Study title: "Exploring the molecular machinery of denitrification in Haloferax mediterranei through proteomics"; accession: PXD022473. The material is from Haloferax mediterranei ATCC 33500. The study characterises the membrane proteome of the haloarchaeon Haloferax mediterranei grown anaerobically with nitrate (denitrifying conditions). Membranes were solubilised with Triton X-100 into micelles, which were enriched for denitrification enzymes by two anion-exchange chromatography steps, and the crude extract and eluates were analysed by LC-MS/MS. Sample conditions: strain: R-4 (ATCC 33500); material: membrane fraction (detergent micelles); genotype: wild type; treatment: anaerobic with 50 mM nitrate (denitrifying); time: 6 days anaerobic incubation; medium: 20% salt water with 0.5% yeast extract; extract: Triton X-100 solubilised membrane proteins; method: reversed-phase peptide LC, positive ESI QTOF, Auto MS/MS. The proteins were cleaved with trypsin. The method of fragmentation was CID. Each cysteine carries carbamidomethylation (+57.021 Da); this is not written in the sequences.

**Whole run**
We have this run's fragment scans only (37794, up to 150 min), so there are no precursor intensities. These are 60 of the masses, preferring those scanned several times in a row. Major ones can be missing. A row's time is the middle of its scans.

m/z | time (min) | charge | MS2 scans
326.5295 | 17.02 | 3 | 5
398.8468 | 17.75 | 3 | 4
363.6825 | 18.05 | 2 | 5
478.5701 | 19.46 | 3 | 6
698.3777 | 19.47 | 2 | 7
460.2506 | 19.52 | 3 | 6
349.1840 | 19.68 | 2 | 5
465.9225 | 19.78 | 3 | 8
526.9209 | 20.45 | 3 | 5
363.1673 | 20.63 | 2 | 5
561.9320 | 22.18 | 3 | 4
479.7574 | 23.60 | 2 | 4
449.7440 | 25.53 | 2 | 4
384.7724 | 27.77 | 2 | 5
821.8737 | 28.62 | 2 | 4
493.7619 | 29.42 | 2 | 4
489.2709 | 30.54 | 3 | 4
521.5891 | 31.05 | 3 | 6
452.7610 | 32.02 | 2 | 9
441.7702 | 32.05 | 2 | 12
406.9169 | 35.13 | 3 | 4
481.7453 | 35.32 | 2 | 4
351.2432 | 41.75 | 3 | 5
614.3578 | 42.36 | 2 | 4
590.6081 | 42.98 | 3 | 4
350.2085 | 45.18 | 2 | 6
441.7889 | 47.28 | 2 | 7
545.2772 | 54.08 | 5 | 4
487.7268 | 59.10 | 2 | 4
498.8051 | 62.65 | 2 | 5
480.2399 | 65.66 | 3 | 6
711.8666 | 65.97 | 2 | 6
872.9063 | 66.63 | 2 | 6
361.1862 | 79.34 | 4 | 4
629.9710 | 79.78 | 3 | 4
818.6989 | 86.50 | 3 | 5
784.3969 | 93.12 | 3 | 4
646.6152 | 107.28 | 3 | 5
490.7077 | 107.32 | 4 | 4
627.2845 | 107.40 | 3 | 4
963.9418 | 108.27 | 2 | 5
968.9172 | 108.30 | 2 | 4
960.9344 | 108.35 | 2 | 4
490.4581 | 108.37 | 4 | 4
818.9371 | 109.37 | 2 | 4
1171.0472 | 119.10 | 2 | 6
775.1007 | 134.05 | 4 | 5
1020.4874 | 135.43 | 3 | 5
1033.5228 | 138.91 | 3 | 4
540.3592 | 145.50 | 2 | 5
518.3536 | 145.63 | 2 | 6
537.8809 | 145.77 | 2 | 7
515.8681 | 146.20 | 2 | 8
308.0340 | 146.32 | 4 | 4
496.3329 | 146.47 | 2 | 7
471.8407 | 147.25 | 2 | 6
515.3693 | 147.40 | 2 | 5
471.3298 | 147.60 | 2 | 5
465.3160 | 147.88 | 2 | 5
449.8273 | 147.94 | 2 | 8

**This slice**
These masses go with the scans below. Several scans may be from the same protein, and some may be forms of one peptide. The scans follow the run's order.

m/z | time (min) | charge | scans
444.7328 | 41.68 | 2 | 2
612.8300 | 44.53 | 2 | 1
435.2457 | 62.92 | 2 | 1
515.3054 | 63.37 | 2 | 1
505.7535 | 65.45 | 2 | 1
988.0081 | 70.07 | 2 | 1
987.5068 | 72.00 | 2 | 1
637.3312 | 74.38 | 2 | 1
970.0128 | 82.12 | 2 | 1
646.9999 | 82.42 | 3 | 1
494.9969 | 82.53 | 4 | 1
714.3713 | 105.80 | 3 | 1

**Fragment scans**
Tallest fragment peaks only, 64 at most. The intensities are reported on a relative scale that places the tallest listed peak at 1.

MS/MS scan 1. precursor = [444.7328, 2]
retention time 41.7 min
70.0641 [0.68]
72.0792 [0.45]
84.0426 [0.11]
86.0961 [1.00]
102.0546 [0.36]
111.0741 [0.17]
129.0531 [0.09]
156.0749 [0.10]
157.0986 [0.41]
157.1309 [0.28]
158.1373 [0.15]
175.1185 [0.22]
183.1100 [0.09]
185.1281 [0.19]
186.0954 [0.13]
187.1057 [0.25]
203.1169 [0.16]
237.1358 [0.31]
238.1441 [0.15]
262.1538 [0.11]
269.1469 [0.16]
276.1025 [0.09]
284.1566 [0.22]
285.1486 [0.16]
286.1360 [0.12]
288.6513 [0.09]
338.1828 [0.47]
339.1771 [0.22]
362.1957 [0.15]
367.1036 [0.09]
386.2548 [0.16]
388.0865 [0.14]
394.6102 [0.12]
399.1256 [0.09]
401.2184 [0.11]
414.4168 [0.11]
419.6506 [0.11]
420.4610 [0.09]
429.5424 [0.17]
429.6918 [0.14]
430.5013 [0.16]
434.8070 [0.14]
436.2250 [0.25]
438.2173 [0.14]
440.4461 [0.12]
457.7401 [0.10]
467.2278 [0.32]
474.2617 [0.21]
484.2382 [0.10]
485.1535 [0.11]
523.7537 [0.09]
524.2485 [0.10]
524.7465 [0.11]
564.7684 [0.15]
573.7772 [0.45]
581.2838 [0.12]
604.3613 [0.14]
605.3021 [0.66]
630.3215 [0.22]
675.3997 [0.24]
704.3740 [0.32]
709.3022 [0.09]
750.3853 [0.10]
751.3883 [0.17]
What each peak is:
y_1 +R	175.1185
y_4 +DAL	474.2617
y_5 +M	605.3021
y_6 +V	704.3740
y_7 2+ +P	401.2184
b_3 +SPV	284.1566
a_2	157.0986
precursor-NH3 2+	436.2250
imm(P)	70.0641
imm(V)	72.0792
imm(L/I)	86.0961
Ranking:
1. SPVMDALR, 0.98
From: Copper ABC transporter substrate-binding protein (nosD1, I3R2X7)

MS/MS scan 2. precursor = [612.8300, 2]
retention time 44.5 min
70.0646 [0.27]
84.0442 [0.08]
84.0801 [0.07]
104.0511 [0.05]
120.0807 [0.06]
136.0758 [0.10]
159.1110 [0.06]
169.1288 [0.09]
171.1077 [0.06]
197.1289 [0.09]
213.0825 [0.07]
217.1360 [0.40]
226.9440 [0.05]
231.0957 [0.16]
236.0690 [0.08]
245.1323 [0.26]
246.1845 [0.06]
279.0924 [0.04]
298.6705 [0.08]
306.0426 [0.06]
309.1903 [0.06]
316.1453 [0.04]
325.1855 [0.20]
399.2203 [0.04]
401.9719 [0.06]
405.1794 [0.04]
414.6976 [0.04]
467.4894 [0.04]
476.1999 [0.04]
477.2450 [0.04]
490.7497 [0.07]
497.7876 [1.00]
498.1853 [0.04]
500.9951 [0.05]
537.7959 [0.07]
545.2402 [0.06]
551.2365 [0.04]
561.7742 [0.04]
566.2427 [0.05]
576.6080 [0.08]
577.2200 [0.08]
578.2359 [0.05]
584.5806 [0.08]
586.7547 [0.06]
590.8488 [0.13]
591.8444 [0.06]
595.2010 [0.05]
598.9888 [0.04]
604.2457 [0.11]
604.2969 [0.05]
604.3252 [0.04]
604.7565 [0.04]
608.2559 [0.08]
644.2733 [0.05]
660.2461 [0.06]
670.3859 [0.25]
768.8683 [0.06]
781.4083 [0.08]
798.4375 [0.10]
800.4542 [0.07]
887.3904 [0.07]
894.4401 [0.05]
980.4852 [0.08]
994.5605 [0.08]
What each peak is:
y_6	670.3859
y_7 +Q	798.4375
y_9 +PV	994.5605
y_9 2+	497.7876
b_2 +TE	231.0957
y_7-NH3	781.4083
b_2-H2O	213.0825
precursor-NH3 2+	604.3252
int(PVQ)	325.1855
int(DVLA)	399.2203
imm(P)	70.0646
imm(E-H2O)	84.0442
Ranking:
1. TEPVQPDVLAR, 0.90
From: Copper ABC transporter substrate-binding protein (nosD1, I3R2X7)

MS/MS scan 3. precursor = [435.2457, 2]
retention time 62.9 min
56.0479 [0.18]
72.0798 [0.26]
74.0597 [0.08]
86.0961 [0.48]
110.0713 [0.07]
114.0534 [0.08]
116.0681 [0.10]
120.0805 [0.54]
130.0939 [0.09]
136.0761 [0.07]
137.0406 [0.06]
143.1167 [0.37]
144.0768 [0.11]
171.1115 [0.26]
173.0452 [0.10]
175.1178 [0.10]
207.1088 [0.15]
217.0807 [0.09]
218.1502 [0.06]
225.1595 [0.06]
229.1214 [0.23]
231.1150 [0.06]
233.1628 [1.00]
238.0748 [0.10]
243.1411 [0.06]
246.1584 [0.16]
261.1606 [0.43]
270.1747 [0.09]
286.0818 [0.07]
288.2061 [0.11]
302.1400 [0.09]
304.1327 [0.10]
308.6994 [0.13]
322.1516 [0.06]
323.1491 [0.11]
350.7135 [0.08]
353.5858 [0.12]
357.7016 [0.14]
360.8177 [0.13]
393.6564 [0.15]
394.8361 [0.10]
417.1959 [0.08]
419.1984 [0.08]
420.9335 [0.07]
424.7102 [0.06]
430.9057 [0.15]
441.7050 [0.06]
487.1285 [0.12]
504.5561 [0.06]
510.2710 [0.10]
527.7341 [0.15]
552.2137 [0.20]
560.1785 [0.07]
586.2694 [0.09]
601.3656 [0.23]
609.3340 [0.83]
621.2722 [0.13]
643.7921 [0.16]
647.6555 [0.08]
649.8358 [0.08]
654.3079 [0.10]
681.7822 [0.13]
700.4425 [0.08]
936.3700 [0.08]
What each peak is:
y_1 +R	175.1178
y_4 +SFT	510.2710
y_5 +V	609.3340
b_2 +FI	261.1606
a_2	233.1628
imm(V)	72.0798
imm(T)	74.0597
imm(L/I)	86.0961
imm(F)	120.0805
Ranking:
1. FIVSFTR, 0.90
From: Phosphonate ABC transporter permease (phnD2, I3R6I4)

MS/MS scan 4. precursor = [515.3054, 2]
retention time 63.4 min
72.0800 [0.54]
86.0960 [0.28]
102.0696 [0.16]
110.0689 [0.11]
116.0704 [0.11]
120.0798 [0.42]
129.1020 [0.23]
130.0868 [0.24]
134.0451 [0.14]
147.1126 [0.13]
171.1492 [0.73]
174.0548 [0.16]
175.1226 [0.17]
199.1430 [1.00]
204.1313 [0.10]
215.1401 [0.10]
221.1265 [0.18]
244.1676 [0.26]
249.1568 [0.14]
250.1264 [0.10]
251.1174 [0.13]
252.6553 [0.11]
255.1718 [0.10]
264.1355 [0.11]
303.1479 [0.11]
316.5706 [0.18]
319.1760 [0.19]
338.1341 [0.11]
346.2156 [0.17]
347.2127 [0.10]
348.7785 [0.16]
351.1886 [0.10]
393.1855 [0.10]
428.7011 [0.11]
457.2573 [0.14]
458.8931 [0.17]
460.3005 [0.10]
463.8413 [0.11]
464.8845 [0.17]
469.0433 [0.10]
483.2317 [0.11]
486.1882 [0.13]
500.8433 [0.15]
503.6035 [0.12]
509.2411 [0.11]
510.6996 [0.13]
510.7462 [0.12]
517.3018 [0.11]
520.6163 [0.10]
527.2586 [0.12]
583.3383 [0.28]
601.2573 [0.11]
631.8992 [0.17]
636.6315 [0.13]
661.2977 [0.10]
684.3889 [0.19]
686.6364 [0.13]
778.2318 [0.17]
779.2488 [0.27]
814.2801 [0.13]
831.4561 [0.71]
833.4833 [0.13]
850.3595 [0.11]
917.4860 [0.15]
What each peak is:
y_1 +K	147.1126
y_2 +P	244.1676
y_5 +PEL	583.3383
y_6 +T	684.3889
y_7 +F	831.4561
b_2 +VV	199.1430
b_3 +F	346.2156
y_1-H2O	129.1020
y_1-NH3	130.0868
y_8-NH3 2+	457.2573
a_2	171.1492
imm(V)	72.0800
imm(L/I)	86.0960
imm(F)	120.0798
Ranking:
1. VVFTPELPK, 0.99
From: Acetate--CoA ligase (acs, I3R2Y1)

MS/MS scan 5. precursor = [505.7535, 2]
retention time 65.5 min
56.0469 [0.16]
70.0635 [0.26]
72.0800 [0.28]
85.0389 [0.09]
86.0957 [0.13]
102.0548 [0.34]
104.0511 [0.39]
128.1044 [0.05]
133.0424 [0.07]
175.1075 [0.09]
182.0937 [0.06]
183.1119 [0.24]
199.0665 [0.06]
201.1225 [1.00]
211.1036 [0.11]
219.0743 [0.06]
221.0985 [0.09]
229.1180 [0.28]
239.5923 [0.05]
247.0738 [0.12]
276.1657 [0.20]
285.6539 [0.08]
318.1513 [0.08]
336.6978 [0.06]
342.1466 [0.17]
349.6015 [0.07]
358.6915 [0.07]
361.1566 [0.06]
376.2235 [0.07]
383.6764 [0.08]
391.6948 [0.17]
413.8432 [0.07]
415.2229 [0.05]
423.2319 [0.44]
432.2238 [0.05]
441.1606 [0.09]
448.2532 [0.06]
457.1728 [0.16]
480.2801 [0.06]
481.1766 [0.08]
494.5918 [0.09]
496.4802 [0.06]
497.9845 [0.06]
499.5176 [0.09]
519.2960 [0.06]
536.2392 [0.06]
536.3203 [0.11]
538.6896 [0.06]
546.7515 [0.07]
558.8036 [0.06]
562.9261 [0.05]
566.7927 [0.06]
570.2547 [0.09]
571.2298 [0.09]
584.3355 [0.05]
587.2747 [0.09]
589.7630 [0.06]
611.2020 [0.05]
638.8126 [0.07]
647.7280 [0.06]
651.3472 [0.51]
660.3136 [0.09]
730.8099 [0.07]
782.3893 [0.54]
What each peak is:
y_2 +TR	276.1657
y_3 +F	423.2319
y_4 +L	536.3203
y_5 +D	651.3472
y_6 +M	782.3893
y_6 2+	391.6948
b_2 +EV	229.1180
y_4-NH3	519.2960
y_7-H2O 2+	432.2238
b_2-H2O	211.1036
b_3-H2O	342.1466
b_4-H2O	457.1728
b_5-H2O	570.2547
a_1	102.0548
a_2	201.1225
int(MD)	247.0738
imm(V)	72.0800
imm(L/I)	86.0957
imm(M)	104.0511
Ranking:
1. EVMDLFTR, 0.99
From: Phosphonate ABC transporter permease (phnD2, I3R6I4)

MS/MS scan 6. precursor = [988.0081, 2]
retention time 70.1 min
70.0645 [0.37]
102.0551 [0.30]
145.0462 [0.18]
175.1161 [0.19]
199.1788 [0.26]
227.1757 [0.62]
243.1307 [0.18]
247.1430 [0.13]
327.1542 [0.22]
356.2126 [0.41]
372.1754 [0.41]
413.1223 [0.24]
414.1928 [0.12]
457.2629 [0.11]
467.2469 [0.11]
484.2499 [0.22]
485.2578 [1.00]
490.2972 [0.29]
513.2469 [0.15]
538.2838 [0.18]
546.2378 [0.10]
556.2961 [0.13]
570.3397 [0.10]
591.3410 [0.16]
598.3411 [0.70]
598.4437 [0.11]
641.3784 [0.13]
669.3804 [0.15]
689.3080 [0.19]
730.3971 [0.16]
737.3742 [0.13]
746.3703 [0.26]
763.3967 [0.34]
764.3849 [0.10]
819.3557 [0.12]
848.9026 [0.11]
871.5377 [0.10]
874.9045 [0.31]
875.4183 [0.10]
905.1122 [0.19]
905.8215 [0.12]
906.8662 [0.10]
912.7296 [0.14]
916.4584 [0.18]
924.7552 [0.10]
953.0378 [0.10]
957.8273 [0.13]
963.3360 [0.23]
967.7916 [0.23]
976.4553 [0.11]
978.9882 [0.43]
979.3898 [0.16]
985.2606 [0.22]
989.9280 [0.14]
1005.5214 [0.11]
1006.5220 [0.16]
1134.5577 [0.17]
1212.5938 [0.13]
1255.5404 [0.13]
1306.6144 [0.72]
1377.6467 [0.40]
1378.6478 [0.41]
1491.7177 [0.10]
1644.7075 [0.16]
What each peak is:
y_1 +R	175.1161
y_4 +TTL	490.2972
y_5 +T	591.3410
y_7 +GD	763.3967
y_9 +EL	1005.5214
y_10 +E	1134.5577
y_12 +N(+0.98)G	1306.6144
y_13 +A	1377.6467
y_16 2+ +EEI	874.9045
b_2 +LL	227.1757
b_3 +E	356.2126
b_4 +E	485.2578
b_5 +I	598.3411
b_6 +A	669.3804
b_11	1212.5938
y_7-NH3	746.3703
b_4-H2O	467.2469
a_2	199.1788
a_4	457.2629
precursor-H2O 2+	978.9882
int(LE)	243.1307
int(LEE)	372.1754
imm(E)	102.0551
y_13 13C	1378.6478
Ranking:
1. LLEEIAN(+0.98)GEELGDTTTLR, 0.85
From: Acetate--CoA ligase (acs, I3R2Y1)

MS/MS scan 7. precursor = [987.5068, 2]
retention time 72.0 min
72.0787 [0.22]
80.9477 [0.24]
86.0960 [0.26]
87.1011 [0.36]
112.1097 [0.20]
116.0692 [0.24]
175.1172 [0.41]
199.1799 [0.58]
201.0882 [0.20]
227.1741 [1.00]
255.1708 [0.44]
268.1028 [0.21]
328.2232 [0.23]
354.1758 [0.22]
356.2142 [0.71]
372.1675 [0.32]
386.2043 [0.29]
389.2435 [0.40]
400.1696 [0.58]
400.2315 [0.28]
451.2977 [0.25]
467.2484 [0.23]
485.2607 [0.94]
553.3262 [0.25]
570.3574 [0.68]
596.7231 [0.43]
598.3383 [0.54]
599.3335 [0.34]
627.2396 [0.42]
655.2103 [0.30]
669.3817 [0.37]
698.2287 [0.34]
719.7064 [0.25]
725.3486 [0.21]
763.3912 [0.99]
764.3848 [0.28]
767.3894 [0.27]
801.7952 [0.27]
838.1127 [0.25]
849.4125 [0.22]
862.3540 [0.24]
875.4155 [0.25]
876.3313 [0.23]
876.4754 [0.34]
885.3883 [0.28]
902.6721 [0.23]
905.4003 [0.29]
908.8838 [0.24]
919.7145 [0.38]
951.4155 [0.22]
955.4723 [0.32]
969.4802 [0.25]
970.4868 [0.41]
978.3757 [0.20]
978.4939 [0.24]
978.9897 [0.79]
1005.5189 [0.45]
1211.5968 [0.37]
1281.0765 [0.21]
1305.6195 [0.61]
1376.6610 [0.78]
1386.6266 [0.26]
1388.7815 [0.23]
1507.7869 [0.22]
Against scan 6, the neutral mass is about 1.00 Da lighter. Shared peaks include scan 6's b_2, b_3, b_4, b_5, b_6, y_1, y_7 and y_9. Shifted by that mass: scan 6's b_11 to 1211.5968, y_12 to 1305.6195, y_13 to 1376.6610.
What each peak is:
y_1 +R	175.1172
y_3 +TL	389.2435
y_7	763.3912
y_8 +L	876.4754
y_9 +E	1005.5189
y_12 +NGE	1305.6195
y_13 +A	1376.6610
b_2 +LL	227.1741
b_3 +E	356.2142
b_4 +E	485.2607
b_5 +I	598.3383
b_6 +A	669.3817
b_9 +NGE	969.4802
b_11 +EL	1211.5968
b_4-H2O	467.2484
a_2	199.1799
a_3	328.2232
precursor-H2O 2+	978.4939
precursor-NH3 2+	978.9897
imm(L/I)	86.0960
Ranking:
1. LLEEIANGEELGDTTTLR, 0.99
From: Acetate--CoA ligase (acs, I3R2Y1)

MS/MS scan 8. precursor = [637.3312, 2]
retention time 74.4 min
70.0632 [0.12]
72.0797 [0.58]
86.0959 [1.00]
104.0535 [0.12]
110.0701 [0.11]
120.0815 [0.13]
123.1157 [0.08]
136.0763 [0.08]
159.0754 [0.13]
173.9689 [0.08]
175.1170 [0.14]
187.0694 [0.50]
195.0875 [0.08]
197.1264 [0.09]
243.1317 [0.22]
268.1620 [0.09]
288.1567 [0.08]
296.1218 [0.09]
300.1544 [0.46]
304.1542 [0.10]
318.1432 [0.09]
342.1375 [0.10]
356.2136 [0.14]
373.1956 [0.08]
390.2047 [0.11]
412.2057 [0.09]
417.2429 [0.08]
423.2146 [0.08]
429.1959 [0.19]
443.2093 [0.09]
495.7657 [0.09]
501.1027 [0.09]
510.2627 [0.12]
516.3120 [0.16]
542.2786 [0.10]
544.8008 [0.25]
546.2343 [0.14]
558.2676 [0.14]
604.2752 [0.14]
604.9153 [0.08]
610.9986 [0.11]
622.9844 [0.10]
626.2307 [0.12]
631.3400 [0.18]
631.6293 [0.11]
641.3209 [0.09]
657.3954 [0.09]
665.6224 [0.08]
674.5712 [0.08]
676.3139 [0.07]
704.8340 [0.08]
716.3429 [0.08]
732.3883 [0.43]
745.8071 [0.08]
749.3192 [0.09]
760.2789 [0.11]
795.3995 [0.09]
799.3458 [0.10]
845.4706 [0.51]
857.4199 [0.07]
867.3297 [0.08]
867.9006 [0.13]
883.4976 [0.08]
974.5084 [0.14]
What each peak is:
y_1 +R	175.1170
y_3 +LE	417.2429
y_4 +V	516.3120
y_5 +D	631.3400
y_6 +T	732.3883
y_7 +L	845.4706
y_8 +E	974.5084
b_2 +GE	187.0694
b_3 +L	300.1544
b_4 +E	429.1959
b_5 +L	542.2786
b_8 +TDV	857.4199
a_2	159.0754
int(EL)	243.1317
int(LEL)	356.2136
imm(V)	72.0797
imm(L/I)	86.0959
Ranking:
1. GELELTDVLER, 0.90
From: Bifunctional protein GlmU (rffH1, I3R6G0)

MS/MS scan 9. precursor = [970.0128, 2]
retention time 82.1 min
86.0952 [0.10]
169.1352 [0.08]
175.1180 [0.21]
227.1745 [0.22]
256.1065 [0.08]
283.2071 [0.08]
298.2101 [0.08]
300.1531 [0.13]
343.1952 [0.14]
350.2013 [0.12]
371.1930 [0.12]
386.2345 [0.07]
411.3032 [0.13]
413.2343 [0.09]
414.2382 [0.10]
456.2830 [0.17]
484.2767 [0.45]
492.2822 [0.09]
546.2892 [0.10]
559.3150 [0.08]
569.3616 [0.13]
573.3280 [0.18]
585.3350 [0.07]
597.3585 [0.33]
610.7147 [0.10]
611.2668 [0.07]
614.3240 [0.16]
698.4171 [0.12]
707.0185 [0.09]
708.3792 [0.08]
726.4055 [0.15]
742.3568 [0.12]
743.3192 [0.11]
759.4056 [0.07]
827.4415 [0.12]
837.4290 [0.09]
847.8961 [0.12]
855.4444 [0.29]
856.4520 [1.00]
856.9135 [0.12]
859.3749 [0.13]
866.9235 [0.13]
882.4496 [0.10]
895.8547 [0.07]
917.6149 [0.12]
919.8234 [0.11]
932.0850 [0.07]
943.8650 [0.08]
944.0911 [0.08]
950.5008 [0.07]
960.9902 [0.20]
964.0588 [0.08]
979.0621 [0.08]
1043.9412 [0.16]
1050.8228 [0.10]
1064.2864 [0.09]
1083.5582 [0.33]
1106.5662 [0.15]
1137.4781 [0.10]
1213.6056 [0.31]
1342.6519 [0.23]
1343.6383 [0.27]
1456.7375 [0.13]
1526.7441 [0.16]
What each peak is:
y_1 +R	175.1180
y_5	573.3280
y_7 +GE	759.4056
y_8 +P	856.4520
y_11 +EID	1213.6056
y_12 +E	1342.6519
y_14 +AI	1526.7441
y_16 2+ +GE	856.9135
b_2 +LL	227.1745
b_4 +GE	413.2343
b_5 +A	484.2767
b_6 +I	597.3585
b_7 +E	726.4055
b_8 +E	855.4444
b_10 +ID	1083.5582
b_7-H2O	708.3792
b_8-H2O	837.4290
b_9-H2O	950.5008
a_5	456.2830
a_6	569.3616
precursor-H2O 2+	960.9902
int(LGE)	300.1531
int(LGEA)	371.1930
imm(L/I)	86.0952
Ranking:
1. LLGEAIEEIDPGEVEAVR, 0.99
From: Phosphonate ABC transporter permease (phnD2, I3R6I4)

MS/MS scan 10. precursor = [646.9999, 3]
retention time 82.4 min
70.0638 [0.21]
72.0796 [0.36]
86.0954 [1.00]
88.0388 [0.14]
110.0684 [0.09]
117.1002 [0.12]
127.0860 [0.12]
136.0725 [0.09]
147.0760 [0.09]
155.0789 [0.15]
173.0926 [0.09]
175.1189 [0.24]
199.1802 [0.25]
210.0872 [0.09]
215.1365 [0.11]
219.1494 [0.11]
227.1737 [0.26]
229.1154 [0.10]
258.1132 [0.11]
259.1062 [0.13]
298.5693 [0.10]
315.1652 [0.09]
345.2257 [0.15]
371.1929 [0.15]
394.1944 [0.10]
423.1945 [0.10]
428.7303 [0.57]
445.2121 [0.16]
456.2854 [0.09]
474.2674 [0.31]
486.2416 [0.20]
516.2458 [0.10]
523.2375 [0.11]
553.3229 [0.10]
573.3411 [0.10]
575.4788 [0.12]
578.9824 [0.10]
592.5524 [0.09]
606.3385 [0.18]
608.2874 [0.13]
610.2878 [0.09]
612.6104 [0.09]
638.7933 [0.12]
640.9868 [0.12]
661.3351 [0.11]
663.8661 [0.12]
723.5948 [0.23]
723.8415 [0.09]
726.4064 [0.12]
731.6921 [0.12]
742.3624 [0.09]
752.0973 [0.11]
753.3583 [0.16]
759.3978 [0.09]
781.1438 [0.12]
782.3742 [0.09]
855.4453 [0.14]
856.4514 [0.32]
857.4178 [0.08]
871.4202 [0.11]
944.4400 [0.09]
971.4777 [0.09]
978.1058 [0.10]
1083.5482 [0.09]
The same neutral mass as scan 9, at another charge and at about the same time. Recurring here: that scan's b_2, b_7, b_8, b_10, y_1, y_5, y_7 and y_8.
What each peak is:
y_1 +R	175.1189
y_3 +AV	345.2257
y_4 +E	474.2674
y_5 +V	573.3411
y_7 +GE	759.3978
y_8 +P	856.4514
y_8 2+	428.7303
y_9 +D	971.4777
y_9 2+	486.2416
b_2 +LL	227.1737
b_7	726.4064
b_8 +E	855.4453
b_10 +ID	1083.5482
y_7-NH3	742.3624
y_7-H2O 2+	371.1929
a_2	199.1802
imm(P)	70.0638
imm(V)	72.0796
imm(L/I)	86.0954
imm(D)	88.0388
Ranking:
1. LLGEAIEEIDPGEVEAVR, 0.90
From: Phosphonate ABC transporter permease (phnD2, I3R6I4)

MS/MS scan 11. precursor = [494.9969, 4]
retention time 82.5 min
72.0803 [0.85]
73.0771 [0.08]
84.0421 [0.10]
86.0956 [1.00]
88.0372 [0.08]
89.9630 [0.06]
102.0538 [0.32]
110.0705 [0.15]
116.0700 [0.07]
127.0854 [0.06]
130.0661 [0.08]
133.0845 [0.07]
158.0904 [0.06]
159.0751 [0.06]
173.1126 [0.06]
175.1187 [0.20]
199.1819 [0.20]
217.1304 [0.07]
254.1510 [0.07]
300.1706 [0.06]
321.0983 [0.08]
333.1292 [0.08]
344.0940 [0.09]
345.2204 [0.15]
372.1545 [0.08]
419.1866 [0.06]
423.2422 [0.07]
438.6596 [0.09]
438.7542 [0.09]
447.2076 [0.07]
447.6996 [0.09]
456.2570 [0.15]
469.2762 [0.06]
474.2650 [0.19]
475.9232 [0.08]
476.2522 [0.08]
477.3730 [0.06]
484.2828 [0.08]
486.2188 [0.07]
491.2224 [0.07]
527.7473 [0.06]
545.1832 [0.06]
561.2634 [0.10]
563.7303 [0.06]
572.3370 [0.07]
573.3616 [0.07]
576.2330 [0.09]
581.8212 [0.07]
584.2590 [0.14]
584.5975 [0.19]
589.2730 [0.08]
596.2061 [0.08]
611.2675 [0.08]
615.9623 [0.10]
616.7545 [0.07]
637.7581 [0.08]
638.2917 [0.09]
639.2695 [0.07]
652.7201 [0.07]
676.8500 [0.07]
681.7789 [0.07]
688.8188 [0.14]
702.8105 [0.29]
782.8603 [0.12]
What each peak is:
y_1 +R	175.1187
y_3 +AV	345.2204
y_3 2+	173.1126
y_4 +E	474.2650
y_14 2+	782.8603
b_5	484.2828
y_1-NH3	158.0904
y_4-H2O	456.2570
a_2	199.1819
imm(V)	72.0803
imm(L/I)	86.0956
imm(E)	102.0538
Ranking:
1. LLGEAIEEIDPGEVEAVR, carrying a potassium ion in place of a proton (+37.956 Da) at an undetermined site, 0.40
From: Phosphonate ABC transporter permease (phnD2, I3R6I4), if the peptide is right

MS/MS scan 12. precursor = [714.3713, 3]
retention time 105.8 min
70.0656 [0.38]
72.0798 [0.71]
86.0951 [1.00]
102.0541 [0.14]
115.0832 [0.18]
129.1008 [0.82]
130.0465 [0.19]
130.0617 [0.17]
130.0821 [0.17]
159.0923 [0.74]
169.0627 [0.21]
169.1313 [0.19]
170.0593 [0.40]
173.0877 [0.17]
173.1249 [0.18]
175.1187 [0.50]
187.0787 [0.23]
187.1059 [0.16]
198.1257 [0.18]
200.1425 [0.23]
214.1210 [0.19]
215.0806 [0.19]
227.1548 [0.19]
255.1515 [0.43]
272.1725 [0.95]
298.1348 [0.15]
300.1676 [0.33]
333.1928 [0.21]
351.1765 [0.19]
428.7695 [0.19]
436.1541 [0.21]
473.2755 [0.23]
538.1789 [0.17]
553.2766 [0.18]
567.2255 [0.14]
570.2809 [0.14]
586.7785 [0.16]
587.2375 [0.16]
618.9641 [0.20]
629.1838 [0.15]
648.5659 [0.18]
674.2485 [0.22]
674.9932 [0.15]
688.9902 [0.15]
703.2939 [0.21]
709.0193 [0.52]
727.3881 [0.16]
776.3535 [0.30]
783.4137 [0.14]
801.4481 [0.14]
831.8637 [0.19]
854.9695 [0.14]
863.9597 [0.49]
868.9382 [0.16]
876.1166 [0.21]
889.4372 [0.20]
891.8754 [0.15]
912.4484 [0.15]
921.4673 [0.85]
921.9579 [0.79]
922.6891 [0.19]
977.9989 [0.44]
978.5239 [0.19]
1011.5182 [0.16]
What each peak is:
y_2 +WK	333.1928
y_6	776.3535
y_7 +L	889.4372
y_14 2+	863.9597
y_15 2+ +D	921.4673
y_16 2+ +L	977.9989
b_2 +WL	300.1676
b_6	727.3881
b_9 2+ +PWE	570.2809
b_13 2+	783.4137
y_1-H2O	129.1008
y_15-H2O 2+	912.4484
b_5-H2O	553.2766
a_2	272.1725
imm(P)	70.0656
imm(V)	72.0798
imm(L/I)	86.0951
imm(E)	102.0541
imm(W)	159.0923
Ranking:
1. WLDVGRPWELLEANEWK, 0.99
From: Bifunctional protein GlmU (rffH1, I3R6G0)

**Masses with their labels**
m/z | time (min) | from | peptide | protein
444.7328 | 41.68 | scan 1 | SPVMDALR | nosD1
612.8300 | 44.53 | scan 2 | TEPVQPDVLAR | nosD1
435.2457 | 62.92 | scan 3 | FIVSFTR | phnD2
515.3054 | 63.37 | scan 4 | VVFTPELPK | acs
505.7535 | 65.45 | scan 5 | EVMDLFTR | phnD2
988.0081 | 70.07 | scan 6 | LLEEIAN(+0.98)GEELGDTTTLR | acs
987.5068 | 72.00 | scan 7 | LLEEIANGEELGDTTTLR | acs
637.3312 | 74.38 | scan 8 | GELELTDVLER | rffH1
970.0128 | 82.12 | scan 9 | LLGEAIEEIDPGEVEAVR | phnD2
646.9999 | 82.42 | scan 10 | LLGEAIEEIDPGEVEAVR | phnD2
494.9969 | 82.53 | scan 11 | LLGEAIEEIDPGEVEAVR plus a potassium ion in place of a proton (+37.956 Da), site not determined (only a guess) | phnD2, if the peptide is right
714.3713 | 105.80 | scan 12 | WLDVGRPWELLEANEWK | rffH1

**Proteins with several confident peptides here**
- Scans 1 and 2: 2 peptides of Copper ABC transporter substrate-binding protein (nosD1, I3R2X7). These scans cover residues 594-601 and 622-632 of its 641 residues.
- Scans 3, 5, 9 and 10: 3 peptides of Phosphonate ABC transporter permease (phnD2, I3R6I4). These scans cover residues 54-61, 118-124 and 161-178 of its 268 residues. Scan 11 may belong here too.
- Scans 4, 6 and 7: 2 peptides of Acetate--CoA ligase (acs, I3R2Y1). These scans cover residues 612-620 and 630-647 of its 662 residues.
- Scans 8 and 12: 2 peptides of Bifunctional protein GlmU (rffH1, I3R6G0). These scans cover residues 187-197 and 212-228 of its 400 residues.